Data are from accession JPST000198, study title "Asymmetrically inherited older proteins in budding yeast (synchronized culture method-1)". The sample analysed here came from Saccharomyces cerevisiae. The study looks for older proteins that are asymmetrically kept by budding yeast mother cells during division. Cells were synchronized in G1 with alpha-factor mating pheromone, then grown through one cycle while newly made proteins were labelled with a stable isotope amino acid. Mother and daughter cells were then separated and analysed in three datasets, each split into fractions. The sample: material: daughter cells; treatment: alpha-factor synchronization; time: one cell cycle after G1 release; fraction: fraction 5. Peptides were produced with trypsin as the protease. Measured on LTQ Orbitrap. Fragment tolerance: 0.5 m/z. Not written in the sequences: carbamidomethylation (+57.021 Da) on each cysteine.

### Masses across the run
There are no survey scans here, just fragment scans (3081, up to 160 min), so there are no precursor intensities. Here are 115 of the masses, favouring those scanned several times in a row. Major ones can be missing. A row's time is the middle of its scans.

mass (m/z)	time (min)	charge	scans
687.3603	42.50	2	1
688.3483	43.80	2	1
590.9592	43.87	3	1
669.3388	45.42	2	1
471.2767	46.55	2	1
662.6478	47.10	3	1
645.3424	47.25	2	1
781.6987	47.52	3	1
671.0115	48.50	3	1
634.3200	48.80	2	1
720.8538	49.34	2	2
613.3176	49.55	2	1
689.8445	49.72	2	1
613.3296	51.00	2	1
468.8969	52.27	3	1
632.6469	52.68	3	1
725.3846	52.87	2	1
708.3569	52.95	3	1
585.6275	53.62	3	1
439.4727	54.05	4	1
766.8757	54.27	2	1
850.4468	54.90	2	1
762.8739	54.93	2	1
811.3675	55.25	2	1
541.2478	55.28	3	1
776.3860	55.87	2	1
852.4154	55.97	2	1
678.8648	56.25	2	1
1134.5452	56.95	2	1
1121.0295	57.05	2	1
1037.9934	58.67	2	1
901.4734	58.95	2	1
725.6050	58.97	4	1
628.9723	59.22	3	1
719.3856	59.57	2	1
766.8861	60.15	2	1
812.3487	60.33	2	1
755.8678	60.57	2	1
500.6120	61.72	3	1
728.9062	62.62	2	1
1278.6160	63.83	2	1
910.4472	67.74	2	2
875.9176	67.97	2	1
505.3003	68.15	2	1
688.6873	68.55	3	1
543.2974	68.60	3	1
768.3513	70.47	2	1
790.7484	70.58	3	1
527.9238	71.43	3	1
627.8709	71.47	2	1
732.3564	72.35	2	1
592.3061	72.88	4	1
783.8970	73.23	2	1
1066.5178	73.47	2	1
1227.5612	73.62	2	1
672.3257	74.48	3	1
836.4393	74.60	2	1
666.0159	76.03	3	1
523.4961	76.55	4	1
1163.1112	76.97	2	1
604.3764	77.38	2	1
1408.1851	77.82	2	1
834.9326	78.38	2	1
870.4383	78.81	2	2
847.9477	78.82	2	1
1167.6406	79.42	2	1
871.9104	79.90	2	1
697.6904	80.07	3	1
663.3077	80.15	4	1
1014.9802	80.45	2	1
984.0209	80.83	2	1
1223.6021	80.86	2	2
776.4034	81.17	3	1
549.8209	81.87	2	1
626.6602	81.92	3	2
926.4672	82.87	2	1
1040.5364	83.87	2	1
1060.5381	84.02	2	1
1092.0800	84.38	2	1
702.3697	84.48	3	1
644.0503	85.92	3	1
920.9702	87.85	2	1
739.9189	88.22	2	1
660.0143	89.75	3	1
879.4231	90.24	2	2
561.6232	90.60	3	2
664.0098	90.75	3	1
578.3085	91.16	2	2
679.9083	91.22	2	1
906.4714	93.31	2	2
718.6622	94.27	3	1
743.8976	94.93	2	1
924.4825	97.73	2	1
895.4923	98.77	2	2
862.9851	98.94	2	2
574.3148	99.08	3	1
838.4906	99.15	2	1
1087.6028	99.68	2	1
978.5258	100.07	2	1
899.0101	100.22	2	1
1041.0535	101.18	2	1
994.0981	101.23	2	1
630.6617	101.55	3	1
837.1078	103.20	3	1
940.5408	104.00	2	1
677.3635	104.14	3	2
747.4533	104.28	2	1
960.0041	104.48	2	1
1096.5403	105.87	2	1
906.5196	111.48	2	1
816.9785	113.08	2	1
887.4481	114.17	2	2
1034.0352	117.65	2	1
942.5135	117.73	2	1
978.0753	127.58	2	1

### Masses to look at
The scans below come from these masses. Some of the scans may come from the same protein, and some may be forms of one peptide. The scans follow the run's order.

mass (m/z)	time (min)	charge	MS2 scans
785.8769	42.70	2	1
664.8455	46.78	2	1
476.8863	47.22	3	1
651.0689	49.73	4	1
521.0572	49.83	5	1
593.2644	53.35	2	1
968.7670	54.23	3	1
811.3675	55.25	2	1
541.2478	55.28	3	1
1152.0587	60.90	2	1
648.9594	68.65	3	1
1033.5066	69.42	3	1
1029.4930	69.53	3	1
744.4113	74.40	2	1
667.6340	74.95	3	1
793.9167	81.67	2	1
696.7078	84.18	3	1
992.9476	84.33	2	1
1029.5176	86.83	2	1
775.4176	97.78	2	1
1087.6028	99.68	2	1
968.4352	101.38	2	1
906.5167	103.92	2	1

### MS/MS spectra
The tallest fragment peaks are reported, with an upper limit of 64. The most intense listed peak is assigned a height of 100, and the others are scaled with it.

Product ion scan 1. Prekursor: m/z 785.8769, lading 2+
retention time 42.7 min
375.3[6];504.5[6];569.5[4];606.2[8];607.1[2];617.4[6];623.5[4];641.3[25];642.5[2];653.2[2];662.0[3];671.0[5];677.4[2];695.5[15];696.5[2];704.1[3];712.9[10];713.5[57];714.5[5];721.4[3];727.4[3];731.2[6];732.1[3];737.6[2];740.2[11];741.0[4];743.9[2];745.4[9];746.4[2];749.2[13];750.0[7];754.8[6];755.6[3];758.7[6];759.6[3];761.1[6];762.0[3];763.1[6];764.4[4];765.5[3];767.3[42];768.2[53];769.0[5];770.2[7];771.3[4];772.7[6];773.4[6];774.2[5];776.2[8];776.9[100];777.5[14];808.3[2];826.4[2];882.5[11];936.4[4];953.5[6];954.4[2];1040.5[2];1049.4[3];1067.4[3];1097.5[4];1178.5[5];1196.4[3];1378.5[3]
Plausible peptides:
#1 ETENGSAHQIESIR, high, 99%
Protein: tRNA (uracil(54)-C(5))-methyltransferase (TRM2, P33753)
Peak annotations:
375.3 y3
504.5 y4
617.4 y5
745.4 y6
882.5 y7
953.5 y8
1040.5 y9
1097.5 y10
606.2 y11^2
721.4 y13^2
826.4 b8
1067.4 b10
1196.4 b11
727.4 y6-H2O
808.3 b8-H2O
1049.4 b10-H2O
1178.5 b11-H2O
1378.5 b13-H2O
776.9 parent-H2O^2
746.4 y6+i

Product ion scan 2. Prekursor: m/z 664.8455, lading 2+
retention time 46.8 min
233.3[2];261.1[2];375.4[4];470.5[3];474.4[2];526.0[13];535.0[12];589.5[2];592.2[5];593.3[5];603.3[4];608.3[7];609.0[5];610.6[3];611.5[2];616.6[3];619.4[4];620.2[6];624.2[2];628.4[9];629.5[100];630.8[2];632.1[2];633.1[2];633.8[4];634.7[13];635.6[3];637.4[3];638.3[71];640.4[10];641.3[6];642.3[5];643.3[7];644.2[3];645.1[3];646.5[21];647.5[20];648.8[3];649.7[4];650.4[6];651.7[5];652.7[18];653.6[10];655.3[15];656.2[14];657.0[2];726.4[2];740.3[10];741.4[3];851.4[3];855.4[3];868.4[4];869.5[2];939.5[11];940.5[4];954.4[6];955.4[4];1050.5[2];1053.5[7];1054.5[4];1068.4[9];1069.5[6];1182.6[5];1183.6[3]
Plausible peptides:
#1 LFEAQHEVVEK, high, 99%
Protein: E3 ubiquitin-protein ligase PEP5 (PEP5, P12868)
Peak annotations:
603.3 y5
740.3 y6
868.4 y7
939.5 y8
1068.4 y9
535.0 y9^2
608.3 y10^2
261.1 b2
726.4 b6
855.4 b7
954.4 b8
1053.5 b9
1182.6 b10
851.4 y7-NH3
1050.5 y9-H2O
741.4 y6+i
869.5 y7+i
940.5 y8+i
955.4 b8+i
1054.5 b9+i
1069.5 y9+i
1183.6 b10+i

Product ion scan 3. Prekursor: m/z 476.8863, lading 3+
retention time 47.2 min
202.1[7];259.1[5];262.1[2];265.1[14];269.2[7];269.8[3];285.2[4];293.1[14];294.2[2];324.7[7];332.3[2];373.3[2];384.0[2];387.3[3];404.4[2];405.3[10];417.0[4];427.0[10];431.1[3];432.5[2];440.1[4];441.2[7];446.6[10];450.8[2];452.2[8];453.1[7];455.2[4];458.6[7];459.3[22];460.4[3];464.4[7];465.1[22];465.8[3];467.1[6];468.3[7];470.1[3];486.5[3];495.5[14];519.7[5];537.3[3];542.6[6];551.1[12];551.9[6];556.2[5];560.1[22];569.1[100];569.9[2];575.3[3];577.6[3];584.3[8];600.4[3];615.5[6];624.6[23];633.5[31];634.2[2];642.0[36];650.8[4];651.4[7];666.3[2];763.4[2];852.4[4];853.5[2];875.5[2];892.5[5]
Plausible peptides:
#1 YEFHGEEFKDK, high, 99%
Protein: Putative Xaa-Pro aminopeptidase FRA1 (FRA1, Q07825)
Peak annotations:
262.1 y2
537.3 y4
666.3 y5
852.4 y7
427.0 y7^2
495.5 y8^2
569.1 y9^2
633.5 y10^2
293.1 b2
440.1 b3
634.2 b5
763.4 b6
892.5 b7
446.6 b7^2
584.3 b9^2
642.0 b10^2
624.6 y10-H2O^2
265.1 a2
853.5 y7+i

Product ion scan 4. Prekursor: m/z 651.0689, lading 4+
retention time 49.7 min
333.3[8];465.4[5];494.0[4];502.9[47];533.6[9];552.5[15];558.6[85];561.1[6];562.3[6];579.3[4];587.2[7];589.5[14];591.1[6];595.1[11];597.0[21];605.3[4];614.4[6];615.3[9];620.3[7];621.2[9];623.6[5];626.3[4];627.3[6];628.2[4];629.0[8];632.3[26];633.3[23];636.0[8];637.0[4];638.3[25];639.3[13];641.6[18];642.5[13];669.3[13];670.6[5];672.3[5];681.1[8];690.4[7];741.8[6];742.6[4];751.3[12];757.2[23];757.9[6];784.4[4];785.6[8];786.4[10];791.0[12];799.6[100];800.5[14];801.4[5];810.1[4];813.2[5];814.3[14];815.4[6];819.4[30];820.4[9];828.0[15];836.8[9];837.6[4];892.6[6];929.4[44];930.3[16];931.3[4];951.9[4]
Plausible peptides:
#1 REYLHDDSRPVNDGKEELDSVK, high, 99%
Protein: Chitin synthase 1 (CHS1, P08004)
Peak annotations:
333.3 y3
690.4 y6
819.4 y7
502.9 y9^2
836.8 y15^2
558.6 y15^3
951.9 y17^2
814.3 b6
929.4 b7
741.8 b12^2
799.6 b13^2
595.1 b15^3
757.2 b19^3
786.4 a6 or b20^3
828.0 b14^2 or y15-H2O^2
815.4 b6+i
820.4 y7+i
930.3 b7+i

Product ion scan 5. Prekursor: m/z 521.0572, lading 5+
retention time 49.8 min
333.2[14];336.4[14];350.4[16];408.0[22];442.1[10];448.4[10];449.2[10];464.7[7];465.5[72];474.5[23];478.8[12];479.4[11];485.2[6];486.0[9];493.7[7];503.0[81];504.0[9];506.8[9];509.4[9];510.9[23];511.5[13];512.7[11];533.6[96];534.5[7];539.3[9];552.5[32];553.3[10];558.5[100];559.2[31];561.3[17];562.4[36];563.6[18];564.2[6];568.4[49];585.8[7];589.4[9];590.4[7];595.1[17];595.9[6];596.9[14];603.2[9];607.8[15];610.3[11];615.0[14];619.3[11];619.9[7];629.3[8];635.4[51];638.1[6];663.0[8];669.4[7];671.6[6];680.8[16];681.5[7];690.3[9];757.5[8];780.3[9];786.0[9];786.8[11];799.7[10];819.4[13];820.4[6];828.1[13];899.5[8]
The same neutral mass as scan 4, in a different charge state and at about the same time. The peaks in common include that scan's b13^2, y3, y6, y7, y9^2 and y15^3.
Plausible peptides:
#1 REYLHDDSRPVNDGKEELDSVK, high, 99%
Protein: Chitin synthase 1 (CHS1, P08004)
Peak annotations:
333.2 y3
448.4 y4
561.3 y5
690.3 y6
819.4 y7
503.0 y9^2
558.5 y15^3
449.2 b3
562.4 b4
350.4 b5^2
408.0 b6^2
465.5 b7^2
799.7 b13^2
533.6 b13^3
552.5 b14^3
635.4 b10^2 or y17^3
828.1 b14^2 or y15-H2O^2
820.4 y7+i

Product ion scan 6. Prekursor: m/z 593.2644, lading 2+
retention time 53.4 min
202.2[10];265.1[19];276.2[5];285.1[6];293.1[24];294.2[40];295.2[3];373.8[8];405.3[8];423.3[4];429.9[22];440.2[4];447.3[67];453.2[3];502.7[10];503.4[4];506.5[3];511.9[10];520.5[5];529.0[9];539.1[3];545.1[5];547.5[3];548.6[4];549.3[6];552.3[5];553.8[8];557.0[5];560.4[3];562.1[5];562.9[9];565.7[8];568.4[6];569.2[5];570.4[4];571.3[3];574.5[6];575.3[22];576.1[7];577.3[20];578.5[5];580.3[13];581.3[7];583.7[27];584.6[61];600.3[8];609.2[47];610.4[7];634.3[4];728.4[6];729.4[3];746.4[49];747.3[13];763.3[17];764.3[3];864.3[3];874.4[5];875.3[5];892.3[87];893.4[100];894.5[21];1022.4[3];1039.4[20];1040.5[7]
Against scan 3, the neutral mass is about 243.12 Da lighter. Shared peaks include that scan's b2, b3, b5, b6 and b7. Shifted by that mass, divided by the ion's charge: that scan's y4 to 294.2 (y2 here), y5 to 423.3 (y3 here), y7 to 609.2 (y5 here), y9^2 to 447.3 (y7^2 here), y10^2 to 511.9 (y8^2 here).
Plausible peptides:
#1 YEFHGEEFK, high, 99%
Protein: Putative Xaa-Pro aminopeptidase FRA1 (FRA1, Q07825)
Peak annotations:
294.2 y2
423.3 y3
552.3 y4
609.2 y5
746.4 y6
893.4 y7
447.3 y7^2
511.9 y8^2
293.1 b2
440.2 b3
577.3 b4
634.3 b5
763.3 b6
892.3 b7
1039.4 b8
405.3 y3-H2O
728.4 y6-H2O
502.7 y8-H2O^2
874.4 b7-H2O
265.1 a2
549.3 a4
584.6 parent-H2O^2
578.5 b4+i
610.4 y5+i
747.3 y6+i
764.3 b6+i
894.5 y7+i
1040.5 b8+i

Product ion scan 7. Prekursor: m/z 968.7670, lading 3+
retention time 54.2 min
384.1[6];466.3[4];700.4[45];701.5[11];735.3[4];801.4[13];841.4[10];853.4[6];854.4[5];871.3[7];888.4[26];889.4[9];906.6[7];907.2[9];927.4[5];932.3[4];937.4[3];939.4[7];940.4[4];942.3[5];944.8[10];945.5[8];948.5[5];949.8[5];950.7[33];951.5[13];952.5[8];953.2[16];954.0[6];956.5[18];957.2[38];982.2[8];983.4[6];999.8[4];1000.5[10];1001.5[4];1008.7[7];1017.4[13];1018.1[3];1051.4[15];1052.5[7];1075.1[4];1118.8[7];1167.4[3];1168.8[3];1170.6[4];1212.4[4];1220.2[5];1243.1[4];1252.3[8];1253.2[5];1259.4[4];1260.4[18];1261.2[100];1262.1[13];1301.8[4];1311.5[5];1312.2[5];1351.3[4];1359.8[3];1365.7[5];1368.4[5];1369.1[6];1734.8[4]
Plausible peptides:
#1 APNTPSTSDEPSSSSSSDLYSTPHYQR(+6), fairly high, 90%
Protein: Negative regulator of sporulation MDS3 (MDS3, P53094)
Peak annotations:
1170.6 y9
953.2 y17^2
1017.4 y18^2
1075.1 y19^2
1118.8 y20^2
1261.2 y23^2
841.4 y23^3
1311.5 y24^2
384.1 b4
871.3 b9
1000.5 b10
1734.8 b18
1252.3 y23-H2O^2
853.4 b9-H2O
1167.4 b12-NH3
801.4 b17-H2O^2
1001.5 b10+i

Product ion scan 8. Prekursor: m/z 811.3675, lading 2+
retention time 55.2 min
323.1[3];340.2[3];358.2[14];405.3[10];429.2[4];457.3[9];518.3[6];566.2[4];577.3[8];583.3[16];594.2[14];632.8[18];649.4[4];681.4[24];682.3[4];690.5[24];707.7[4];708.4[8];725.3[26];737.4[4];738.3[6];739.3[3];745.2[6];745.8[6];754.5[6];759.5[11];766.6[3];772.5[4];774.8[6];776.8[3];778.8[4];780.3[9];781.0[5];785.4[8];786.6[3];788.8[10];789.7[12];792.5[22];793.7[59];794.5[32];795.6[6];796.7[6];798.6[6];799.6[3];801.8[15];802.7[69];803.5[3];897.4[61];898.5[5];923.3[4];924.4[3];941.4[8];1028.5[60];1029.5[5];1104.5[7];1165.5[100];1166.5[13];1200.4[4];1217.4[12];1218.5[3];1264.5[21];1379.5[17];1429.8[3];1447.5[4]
Plausible peptides:
#1 NQDVHMSEYITER, high, 99%
Protein: MAP kinase kinase PBS2 (PBS2, P08018)
Peak annotations:
405.3 y3
518.3 y4
681.4 y5
897.4 y7
1028.5 y8
1165.5 y9
583.3 y9^2
1264.5 y10
632.8 y10^2
1379.5 y11
690.5 y11^2
754.5 y12^2
358.2 b3
457.3 b4
594.2 b5
725.3 b6
941.4 b8
1104.5 b9
1217.4 b10
1447.5 b12
340.2 b3-H2O
577.3 b5-NH3
923.3 b8-H2O
1200.4 b10-NH3
429.2 a4
566.2 a5
802.7 parent-H2O^2
682.3 y5+i
898.5 y7+i
1029.5 y8+i
1166.5 y9+i
1218.5 b10+i

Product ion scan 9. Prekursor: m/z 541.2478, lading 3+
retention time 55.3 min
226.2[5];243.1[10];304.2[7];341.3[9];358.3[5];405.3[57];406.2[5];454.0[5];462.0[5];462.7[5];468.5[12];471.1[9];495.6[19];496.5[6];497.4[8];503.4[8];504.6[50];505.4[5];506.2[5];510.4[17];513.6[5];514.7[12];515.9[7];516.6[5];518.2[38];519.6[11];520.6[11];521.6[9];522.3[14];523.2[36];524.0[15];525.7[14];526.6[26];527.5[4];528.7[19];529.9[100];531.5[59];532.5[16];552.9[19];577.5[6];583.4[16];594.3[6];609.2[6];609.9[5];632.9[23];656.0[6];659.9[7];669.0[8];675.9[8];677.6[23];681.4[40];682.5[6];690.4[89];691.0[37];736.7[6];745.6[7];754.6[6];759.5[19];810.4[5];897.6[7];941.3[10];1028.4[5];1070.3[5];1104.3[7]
Same neutral mass as scan 8, in a different charge state and at about the same time. Shared peaks include that scan's y4, y5, y7, y8, y9^2, y10^2, y11^2 and y12^2.
Plausible peptides:
#1 NQDVHMSEYITER, high, 99%
Protein: MAP kinase kinase PBS2 (PBS2, P08018)
Peak annotations:
304.2 y2
405.3 y3
518.2 y4
681.4 y5
810.4 y6
897.6 y7
1028.4 y8
514.7 y8^2
583.4 y9^2
632.9 y10^2
690.4 y11^2
754.6 y12^2
243.1 b2
358.3 b3
594.3 b5
941.3 b8
471.1 b8^2
1104.3 b9
552.9 b9^2
609.2 b10^2
659.9 b11^2
226.2 b2-NH3
341.3 y5^2 or b3-NH3
406.2 y3+i
682.5 y5+i

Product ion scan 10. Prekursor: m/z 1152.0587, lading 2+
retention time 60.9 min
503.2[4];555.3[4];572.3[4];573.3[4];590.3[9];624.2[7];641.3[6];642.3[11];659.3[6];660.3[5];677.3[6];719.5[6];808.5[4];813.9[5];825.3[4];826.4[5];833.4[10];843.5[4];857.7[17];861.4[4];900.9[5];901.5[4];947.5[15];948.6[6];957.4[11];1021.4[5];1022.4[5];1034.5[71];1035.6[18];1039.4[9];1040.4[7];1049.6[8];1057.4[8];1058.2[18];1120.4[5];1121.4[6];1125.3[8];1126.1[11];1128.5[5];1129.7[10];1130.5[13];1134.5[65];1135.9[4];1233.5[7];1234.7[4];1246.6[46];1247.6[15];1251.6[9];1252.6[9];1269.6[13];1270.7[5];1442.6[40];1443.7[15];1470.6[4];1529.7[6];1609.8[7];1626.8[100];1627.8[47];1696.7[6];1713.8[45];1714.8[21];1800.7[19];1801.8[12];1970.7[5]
Plausible peptides:
#1 STSNLSSPSPVVLSNNEQESAR, high, 99%
Protein: Protein SGM1 (SGM1, P47166)
Peak annotations:
719.5 y6
833.4 y7
947.5 y8
1034.5 y9
1246.6 y11
1442.6 y13
1529.7 y14
1626.8 y15
813.9 y15^2
1713.8 y16
857.7 y16^2
1800.7 y17
900.9 y17^2
957.4 y18^2
1058.2 y20^2
503.2 b5
677.3 b7
861.4 b9
1057.4 b11
1269.6 b13
1470.6 b15
1130.5 y10-NH3
1609.8 y15-NH3
659.3 b7-H2O
843.5 b9-H2O
1039.4 b11-H2O
1251.6 b13-H2O
1128.5 a12
590.3 y5 or b6
948.6 y8+i
1035.6 y9+i
1247.6 y11+i
1270.7 b13+i
1443.7 y13+i
1627.8 y15+i
1714.8 y16+i
1801.8 y17+i

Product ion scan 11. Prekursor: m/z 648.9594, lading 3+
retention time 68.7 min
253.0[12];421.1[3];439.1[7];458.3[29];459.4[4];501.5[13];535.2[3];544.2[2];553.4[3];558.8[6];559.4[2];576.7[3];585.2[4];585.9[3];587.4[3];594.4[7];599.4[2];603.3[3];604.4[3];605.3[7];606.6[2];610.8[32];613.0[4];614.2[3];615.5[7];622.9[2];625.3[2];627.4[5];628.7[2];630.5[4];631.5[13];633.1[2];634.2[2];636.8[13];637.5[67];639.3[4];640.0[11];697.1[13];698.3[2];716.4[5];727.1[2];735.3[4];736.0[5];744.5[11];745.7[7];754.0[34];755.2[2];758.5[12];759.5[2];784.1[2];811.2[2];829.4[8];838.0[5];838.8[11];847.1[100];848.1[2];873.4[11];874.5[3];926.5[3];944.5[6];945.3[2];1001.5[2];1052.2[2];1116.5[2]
Plausible peptides:
#1 DHWNYLDKDNGEPWR, high, 99%
Protein: L-2-aminoadipate reductase (LYS2, P07702)
Peak annotations:
458.3 y3
587.4 y4
758.5 y6
873.4 y7
1001.5 y8
501.5 y8^2
1116.5 y9
558.8 y9^2
615.5 y10^2
697.1 y11^2
754.0 y12^2
847.1 y13^2
610.8 y14^3
253.0 b2
439.1 b3
553.4 b4
716.4 b5
829.4 b6
944.5 b7
594.4 b9^2
744.5 b12^2
698.3 b5-H2O
459.4 y3+i
759.5 y6+i
874.5 y7+i

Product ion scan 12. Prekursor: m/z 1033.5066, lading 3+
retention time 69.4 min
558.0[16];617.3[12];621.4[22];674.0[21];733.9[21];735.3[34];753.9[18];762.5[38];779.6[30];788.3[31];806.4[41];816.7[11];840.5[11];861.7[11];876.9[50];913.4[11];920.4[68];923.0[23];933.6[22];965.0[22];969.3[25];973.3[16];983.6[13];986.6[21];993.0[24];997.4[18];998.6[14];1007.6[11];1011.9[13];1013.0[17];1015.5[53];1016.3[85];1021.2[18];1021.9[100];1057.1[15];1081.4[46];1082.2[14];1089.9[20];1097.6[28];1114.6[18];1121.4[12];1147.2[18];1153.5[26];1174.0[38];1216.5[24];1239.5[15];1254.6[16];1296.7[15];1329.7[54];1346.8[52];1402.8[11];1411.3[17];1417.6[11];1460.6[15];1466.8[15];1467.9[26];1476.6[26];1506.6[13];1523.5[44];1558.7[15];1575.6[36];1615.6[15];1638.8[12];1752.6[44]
Plausible peptides:
#1 QR(+6)PMTTAAEGALINDGPDTNLNANNTQMK(+6), fairly high, 90%
Protein: Glycolytic genes transcriptional activator GCR2 (GCR2, Q01722)
Peak annotations:
1153.5 y10
1254.6 y11
1466.8 y13
733.9 y13^2
1523.5 y14
762.5 y14^2
1752.6 y16
876.9 y16^2
933.6 y17^2
617.3 b12^2
1346.8 b13
674.0 b13^2
1460.6 b14
1575.6 b15
788.3 b15^2
816.7 b16^2
923.0 b18^2
973.3 b19^2
1216.5 b12-NH3

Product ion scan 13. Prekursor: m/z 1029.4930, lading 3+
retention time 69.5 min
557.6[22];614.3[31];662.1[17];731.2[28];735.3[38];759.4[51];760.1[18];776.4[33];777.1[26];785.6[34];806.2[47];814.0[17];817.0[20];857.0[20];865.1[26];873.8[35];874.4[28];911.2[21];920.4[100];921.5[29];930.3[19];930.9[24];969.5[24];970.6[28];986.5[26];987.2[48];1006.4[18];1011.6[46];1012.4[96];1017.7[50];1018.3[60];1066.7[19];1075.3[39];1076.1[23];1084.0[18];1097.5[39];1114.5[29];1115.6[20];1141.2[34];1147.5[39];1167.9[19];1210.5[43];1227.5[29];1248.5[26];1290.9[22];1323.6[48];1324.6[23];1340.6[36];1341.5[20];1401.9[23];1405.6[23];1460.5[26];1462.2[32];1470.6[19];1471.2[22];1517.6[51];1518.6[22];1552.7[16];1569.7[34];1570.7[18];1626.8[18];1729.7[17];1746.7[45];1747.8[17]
Plausible peptides:
#1 QRPMTTAAEGALINDGPDTNLNANNTQMK, high, 99%
Protein: Glycolytic genes transcriptional activator GCR2 (GCR2, Q01722)
Peak annotations:
735.3 y6
806.2 y7
920.4 y8
1147.5 y10
1248.5 y11
1460.5 y13
1517.6 y14
759.4 y14^2
817.0 y15^2
1746.7 y16
873.8 y16^2
930.3 y17^2
987.2 y18^2
1401.9 y27^2
986.5 b9
1114.5 b11
557.6 b11^2
1227.5 b12
1340.6 b13
1569.7 b15
785.6 b15^2
1626.8 b16
814.0 b16^2
970.6 b19^2
1084.0 b21^2
1141.2 b22^2
1290.9 b25^2
1405.6 b27^2
1470.6 b28^2
1729.7 y16-NH3
1210.5 b12-NH3
1552.7 b15-NH3
776.4 b15-H2O^2
614.3 b12^2 or b5
921.5 y8+i
1341.5 b13+i
1518.6 y14+i
1570.7 b15+i
1747.8 y16+i

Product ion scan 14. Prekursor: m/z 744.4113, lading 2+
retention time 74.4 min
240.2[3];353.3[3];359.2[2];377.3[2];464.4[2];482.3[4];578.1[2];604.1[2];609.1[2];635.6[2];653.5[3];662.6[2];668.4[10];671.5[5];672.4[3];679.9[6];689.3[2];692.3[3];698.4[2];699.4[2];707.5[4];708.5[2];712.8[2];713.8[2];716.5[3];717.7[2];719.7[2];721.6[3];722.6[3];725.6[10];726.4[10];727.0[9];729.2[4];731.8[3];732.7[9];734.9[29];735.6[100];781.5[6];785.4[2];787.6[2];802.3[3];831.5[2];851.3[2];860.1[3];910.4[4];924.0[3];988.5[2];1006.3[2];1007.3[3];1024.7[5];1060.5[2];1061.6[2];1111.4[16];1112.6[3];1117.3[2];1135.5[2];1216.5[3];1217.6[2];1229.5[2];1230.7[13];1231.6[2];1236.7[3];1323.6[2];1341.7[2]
Plausible peptides:
#1 EK(+6)LSNEIWELSK(+6), high, 99%
Protein: Pumilio homology domain family member 6 (PUF6, Q04373)
Peak annotations:
240.2 y2
353.3 y3
482.3 y4
668.4 y5
781.5 y6
910.4 y7
1024.7 y8
1111.4 y9
679.9 y11^2
377.3 b3
707.5 b6
1135.5 b9
802.3 b7-H2O
988.5 b8-H2O
1230.7 b10-H2O
735.6 parent-H2O^2

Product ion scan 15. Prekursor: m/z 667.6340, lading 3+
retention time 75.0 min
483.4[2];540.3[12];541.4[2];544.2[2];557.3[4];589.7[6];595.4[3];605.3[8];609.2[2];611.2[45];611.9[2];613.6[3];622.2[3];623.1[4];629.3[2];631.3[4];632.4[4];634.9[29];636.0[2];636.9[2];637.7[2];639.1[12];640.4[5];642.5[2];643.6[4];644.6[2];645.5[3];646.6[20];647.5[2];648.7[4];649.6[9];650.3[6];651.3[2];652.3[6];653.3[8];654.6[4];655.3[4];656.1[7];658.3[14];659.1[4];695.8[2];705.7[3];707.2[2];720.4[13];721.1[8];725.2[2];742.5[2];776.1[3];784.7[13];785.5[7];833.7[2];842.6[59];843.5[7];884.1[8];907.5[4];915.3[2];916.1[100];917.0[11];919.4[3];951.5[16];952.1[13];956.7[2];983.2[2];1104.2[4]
Plausible peptides:
#1 VAM(ox)DEYYSELMLGGHNR, high, 99%
Protein: Inositol-3-phosphate synthase (INO1, P11986)
Peak annotations:
540.3 y5
653.3 y6
557.3 y10^2
639.1 y11^2
720.4 y12^2
842.6 y14^2
916.1 y15^2
611.2 y15^3
951.5 y16^2
634.9 y16^3
725.2 b6
784.7 y13^2 or y7
541.4 y5+i

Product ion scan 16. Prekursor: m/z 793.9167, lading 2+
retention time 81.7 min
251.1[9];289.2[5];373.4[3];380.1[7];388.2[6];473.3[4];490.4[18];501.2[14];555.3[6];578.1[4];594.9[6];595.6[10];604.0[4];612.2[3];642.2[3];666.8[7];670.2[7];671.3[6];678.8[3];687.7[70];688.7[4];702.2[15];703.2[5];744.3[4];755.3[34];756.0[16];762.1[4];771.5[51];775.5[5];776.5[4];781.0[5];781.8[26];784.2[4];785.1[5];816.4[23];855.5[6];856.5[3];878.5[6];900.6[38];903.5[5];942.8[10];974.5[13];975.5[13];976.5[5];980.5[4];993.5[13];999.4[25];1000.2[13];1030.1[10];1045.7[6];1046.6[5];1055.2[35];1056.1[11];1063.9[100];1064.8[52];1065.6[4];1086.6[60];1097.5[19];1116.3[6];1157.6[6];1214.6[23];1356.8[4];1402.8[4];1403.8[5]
Plausible peptides:
#1 VICGAWEPAITIEK, high, 99%
Protein: Regulatory protein SIR3 (SIR3, P06701)
Peak annotations:
490.4 y4
771.5 y7
900.6 y8
1086.6 y9
1157.6 y10
1214.6 y11
373.4 b3
501.2 b5
816.4 b7
1097.5 b10
1356.8 y12-H2O
687.7 y12^2 or b6
785.1 parent-H2O^2

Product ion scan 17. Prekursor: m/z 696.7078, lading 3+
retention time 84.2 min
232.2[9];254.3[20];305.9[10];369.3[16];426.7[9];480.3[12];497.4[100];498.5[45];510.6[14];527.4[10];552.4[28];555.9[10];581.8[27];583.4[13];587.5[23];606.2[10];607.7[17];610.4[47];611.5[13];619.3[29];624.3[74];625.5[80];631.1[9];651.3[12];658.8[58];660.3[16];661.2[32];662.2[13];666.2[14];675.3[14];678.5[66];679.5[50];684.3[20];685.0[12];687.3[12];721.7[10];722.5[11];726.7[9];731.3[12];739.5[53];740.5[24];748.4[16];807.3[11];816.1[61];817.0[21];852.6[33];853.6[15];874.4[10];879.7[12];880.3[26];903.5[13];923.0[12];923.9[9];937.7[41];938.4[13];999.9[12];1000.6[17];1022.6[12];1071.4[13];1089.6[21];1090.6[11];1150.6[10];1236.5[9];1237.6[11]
Plausible peptides:
#1 DVDKSESLSQFLEIPRPK, fairly high, 90%
Protein: Factor arrest protein 11 (FAR11, P53917)
Peak annotations:
497.4 y4
610.4 y5
305.9 y5^2
739.5 y6
852.6 y7
816.1 y14^2
880.3 y15^2
937.7 y16^2
625.5 y16^3
658.8 y17^3
874.4 b8
1089.6 b10
675.3 b12^2
923.0 b16^2
480.3 y4-NH3
722.5 y6-NH3
527.4 b5-H2O
498.5 y4+i
611.5 y5+i
740.5 y6+i
853.6 y7+i
1090.6 b10+i

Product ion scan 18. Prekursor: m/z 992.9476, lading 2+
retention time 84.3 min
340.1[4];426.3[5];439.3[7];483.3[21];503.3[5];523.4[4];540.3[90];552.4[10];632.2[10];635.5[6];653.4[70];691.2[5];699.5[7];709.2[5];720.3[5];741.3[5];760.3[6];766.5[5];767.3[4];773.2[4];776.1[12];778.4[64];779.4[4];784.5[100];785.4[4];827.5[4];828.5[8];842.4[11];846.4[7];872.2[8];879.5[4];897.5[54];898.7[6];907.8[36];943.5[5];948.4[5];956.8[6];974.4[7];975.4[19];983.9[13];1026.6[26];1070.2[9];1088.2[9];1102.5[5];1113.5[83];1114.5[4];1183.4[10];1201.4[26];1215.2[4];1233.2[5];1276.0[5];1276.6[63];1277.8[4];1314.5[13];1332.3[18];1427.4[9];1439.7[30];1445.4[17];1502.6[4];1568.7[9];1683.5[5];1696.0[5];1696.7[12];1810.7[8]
Against scan 15, the neutral mass is about 16.00 Da lighter. Recurring here: that scan's y5, y6, y12^2 and y14^2. Moved by the same mass, divided by the ion's charge: scan 15's b6 to 709.2, y15^2 to 907.8, y16^2 to 943.5.
Plausible peptides:
#1 VAMDEYYSELMLGGHNR, high, 99%
Protein: Inositol-3-phosphate synthase (INO1, P11986)
Peak annotations:
426.3 y3
483.3 y4
540.3 y5
653.4 y6
784.5 y7
897.5 y8
1026.6 y9
1113.5 y10
1276.6 y11
1439.7 y12
720.3 y12^2
1568.7 y13
842.4 y14^2
907.8 y15^2
943.5 y16^2
709.2 b6
872.2 b7
1088.2 b9
1201.4 b10
1332.3 b11
1445.4 b12
1502.6 b13
1696.7 b15
1810.7 b16
523.4 y5-NH3
766.5 y7-H2O
879.5 y8-H2O
776.1 y13-H2O^2
691.2 b6-H2O
1070.2 b9-H2O
1183.4 b10-H2O
1314.5 b11-H2O
983.9 parent-H2O^2
785.4 y7+i
898.7 y8+i
1114.5 y10+i

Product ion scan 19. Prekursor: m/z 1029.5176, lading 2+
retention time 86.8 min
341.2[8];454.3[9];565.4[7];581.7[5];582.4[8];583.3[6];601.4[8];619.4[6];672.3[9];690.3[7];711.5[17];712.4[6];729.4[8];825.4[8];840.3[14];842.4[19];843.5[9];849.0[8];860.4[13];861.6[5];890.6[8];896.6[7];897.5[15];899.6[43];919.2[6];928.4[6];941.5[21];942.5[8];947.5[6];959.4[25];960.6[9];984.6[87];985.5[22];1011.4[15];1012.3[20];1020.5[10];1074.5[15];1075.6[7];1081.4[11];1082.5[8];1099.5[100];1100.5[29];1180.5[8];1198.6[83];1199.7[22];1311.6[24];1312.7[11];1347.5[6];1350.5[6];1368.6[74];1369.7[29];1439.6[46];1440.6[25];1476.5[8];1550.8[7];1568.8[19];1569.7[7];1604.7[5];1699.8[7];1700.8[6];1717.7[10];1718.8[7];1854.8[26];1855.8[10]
Plausible peptides:
#1 FLTQEAGLVDSWEQLHGK, high, 99%
Protein: Inositol phosphosphingolipids phospholipase C (ISC1, P40015)
Peak annotations:
341.2 y3
454.3 y4
582.4 y5
711.5 y6
897.5 y7
984.6 y8
1099.5 y9
1198.6 y10
1311.6 y11
1368.6 y12
1439.6 y13
1568.8 y14
849.0 y15^2
899.6 y16^2
619.4 b5
690.3 b6
860.4 b8
959.4 b9
1074.5 b10
1347.5 b12
1476.5 b13
1604.7 b14
1717.7 b15
1854.8 b16
565.4 y5-NH3
1081.4 y9-H2O
1180.5 y10-H2O
1350.5 y12-H2O
1550.8 y14-H2O
890.6 y16-H2O^2
601.4 b5-H2O
672.3 b6-H2O
729.4 b7-H2O
842.4 b8-H2O
941.5 b9-H2O
1699.8 b15-H2O
1020.5 parent-H2O^2
712.4 y6+i
861.6 b8+i
960.6 b9+i
985.5 y8+i
1075.6 b10+i
1082.5 y9-H2O+i
1100.5 y9+i
1199.7 y10+i
1312.7 y11+i
1369.7 y12+i
1440.6 y13+i
1569.7 y14+i
1718.8 b15+i
1855.8 b16+i

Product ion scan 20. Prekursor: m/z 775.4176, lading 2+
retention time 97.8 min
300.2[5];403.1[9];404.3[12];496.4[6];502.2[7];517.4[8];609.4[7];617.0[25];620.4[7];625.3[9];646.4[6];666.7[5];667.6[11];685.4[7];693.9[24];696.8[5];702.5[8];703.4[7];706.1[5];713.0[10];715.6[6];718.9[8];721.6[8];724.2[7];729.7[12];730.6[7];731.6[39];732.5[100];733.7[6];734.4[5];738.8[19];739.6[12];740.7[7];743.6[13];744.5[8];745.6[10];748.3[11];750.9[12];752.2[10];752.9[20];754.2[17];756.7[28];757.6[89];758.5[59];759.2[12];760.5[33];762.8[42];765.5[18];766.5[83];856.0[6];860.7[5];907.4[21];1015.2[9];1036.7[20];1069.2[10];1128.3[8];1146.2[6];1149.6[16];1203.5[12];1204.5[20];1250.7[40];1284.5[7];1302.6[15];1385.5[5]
Plausible peptides:
#1 IWTLEFNELGVTK, high, 99%
Protein: Conserved oligomeric Golgi complex subunit 4 (COG4, Q06096)
Peak annotations:
404.3 y4
646.4 y6
760.5 y7
907.4 y8
1149.6 y10
1250.7 y11
718.9 y12^2
300.2 b2
1203.5 b10
1302.6 b11
617.0 y11-H2O^2
625.3 b5-H2O
1284.5 b11-H2O
766.5 parent-H2O^2

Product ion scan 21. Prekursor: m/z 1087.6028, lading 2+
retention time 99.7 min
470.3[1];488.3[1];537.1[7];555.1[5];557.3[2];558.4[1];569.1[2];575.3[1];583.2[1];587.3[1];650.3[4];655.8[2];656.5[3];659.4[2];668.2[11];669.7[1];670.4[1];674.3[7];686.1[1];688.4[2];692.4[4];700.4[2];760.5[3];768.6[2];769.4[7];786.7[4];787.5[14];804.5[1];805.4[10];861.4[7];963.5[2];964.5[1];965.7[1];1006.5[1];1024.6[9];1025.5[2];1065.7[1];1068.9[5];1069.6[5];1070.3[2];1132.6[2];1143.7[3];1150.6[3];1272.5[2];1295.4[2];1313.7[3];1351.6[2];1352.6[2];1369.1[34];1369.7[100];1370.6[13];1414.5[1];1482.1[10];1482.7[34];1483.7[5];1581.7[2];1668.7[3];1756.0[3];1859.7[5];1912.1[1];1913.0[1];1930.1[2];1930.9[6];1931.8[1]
Plausible peptides: unassigned

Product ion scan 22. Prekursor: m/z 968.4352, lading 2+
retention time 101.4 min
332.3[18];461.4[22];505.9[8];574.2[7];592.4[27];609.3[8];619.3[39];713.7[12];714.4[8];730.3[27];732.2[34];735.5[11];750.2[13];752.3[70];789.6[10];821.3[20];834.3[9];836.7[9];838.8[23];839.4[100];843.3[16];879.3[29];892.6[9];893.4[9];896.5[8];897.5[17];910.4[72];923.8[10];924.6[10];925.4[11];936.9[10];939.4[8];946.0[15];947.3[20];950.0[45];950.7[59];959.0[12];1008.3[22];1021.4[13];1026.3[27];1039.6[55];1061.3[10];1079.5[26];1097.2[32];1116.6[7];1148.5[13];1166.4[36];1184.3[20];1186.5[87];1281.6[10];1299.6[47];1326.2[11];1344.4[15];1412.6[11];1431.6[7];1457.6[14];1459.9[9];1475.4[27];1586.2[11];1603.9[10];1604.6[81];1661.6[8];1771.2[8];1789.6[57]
Plausible peptides:
#1 SYSWLLFEASCMEGQK, high, 99%
Protein: Nucleoporin NUP85 (NUP85, P46673)
Peak annotations:
332.3 y3
461.4 y4
592.4 y5
752.3 y6
839.4 y7
910.4 y8
1039.6 y9
1186.5 y10
1299.6 y11
1412.6 y12
843.3 y14^2
750.2 b6
897.5 b7
1026.3 b8
1184.3 b10
1344.4 b11
1475.4 b12
1604.6 b13
1661.6 b14
1789.6 b15
574.2 y5-H2O
821.3 y7-H2O
1021.4 y9-H2O
1281.6 y11-H2O
619.3 b5-H2O
732.2 b6-H2O
879.3 b7-H2O
1079.5 b9-H2O
1457.6 b12-H2O
609.3 a5

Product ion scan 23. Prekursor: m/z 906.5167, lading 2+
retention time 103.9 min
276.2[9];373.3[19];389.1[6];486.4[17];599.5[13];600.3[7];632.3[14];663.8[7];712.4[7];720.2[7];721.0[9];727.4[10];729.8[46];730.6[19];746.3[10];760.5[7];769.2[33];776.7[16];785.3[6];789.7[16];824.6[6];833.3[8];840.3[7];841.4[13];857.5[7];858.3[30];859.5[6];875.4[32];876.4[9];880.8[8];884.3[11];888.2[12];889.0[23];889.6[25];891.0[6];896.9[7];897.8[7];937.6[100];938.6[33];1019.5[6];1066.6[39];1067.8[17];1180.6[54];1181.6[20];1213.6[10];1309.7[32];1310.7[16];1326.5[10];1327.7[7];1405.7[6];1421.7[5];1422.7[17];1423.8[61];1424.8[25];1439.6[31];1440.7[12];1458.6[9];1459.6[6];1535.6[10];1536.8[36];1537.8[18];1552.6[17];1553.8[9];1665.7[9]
Plausible peptides:
#1 FQINENEPLQLIILK, high, 99%
Protein: Calcipressin-like protein (RCN1, P36054)
Peak annotations:
373.3 y3
486.4 y4
599.5 y5
727.4 y6
937.6 y8
1066.6 y9
1180.6 y10
1309.7 y11
1423.8 y12
712.4 y12^2
1536.8 y13
769.2 y13^2
833.3 y14^2
276.2 b2
389.1 b3
632.3 b5
746.3 b6
875.4 b7
1213.6 b10
1326.5 b11
1439.6 b12
1552.6 b13
1665.7 b14
1405.7 y12-H2O
857.5 b7-H2O
858.3 b7-NH3
1421.7 b12-H2O
1422.7 b12-NH3
859.5 b7-NH3+i
876.4 b7+i
938.6 y8+i
1181.6 y10+i
1310.7 y11+i
1327.7 b11+i
1424.8 y12+i
1440.7 b12+i
1537.8 y13+i
1553.8 b13+i

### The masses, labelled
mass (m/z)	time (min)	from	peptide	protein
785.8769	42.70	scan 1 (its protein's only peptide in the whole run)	ETENGSAHQIESIR	TRM2 (rests on one peptide)
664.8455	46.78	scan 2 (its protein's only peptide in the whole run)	LFEAQHEVVEK	PEP5 (rests on one peptide)
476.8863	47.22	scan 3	YEFHGEEFKDK	FRA1
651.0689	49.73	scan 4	REYLHDDSRPVNDGKEELDSVK	CHS1
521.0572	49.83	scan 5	REYLHDDSRPVNDGKEELDSVK	CHS1
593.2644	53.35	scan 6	YEFHGEEFK	FRA1
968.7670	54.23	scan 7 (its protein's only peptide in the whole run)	APNTPSTSDEPSSSSSSDLYSTPHYQR(+6)	MDS3 (rests on one peptide)
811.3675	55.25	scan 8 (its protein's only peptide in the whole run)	NQDVHMSEYITER	PBS2 (rests on one peptide)
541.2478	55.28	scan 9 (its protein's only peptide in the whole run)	NQDVHMSEYITER	PBS2 (rests on one peptide)
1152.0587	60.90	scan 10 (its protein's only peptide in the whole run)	STSNLSSPSPVVLSNNEQESAR	SGM1 (rests on one peptide)
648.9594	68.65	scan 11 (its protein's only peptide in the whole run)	DHWNYLDKDNGEPWR	LYS2 (rests on one peptide)
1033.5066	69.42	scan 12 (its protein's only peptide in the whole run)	QR(+6)PMTTAAEGALINDGPDTNLNANNTQMK(+6)	GCR2 (rests on one peptide)
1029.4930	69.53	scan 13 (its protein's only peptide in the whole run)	QRPMTTAAEGALINDGPDTNLNANNTQMK	GCR2 (rests on one peptide)
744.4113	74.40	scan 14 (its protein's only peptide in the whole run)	EK(+6)LSNEIWELSK(+6)	PUF6 (rests on one peptide)
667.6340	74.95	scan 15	VAM(ox)DEYYSELMLGGHNR	INO1
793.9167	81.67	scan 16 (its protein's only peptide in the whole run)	VICGAWEPAITIEK	SIR3 (rests on one peptide)
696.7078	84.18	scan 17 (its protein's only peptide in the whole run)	DVDKSESLSQFLEIPRPK	FAR11 (rests on one peptide)
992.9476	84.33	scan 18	VAMDEYYSELMLGGHNR	INO1
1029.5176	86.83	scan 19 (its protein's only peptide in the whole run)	FLTQEAGLVDSWEQLHGK	ISC1 (rests on one peptide)
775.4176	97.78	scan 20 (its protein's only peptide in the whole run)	IWTLEFNELGVTK	COG4 (rests on one peptide)
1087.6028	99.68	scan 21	unassigned	-
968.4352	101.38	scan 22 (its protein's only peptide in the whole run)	SYSWLLFEASCMEGQK	NUP85 (rests on one peptide)
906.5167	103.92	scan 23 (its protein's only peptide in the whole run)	FQINENEPLQLIILK	RCN1 (rests on one peptide)

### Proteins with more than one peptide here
- Scans 3 and 6: 2 peptides of Putative Xaa-Pro aminopeptidase FRA1 (FRA1, Q07825). These scans cover residues 294-304 of its 749 residues.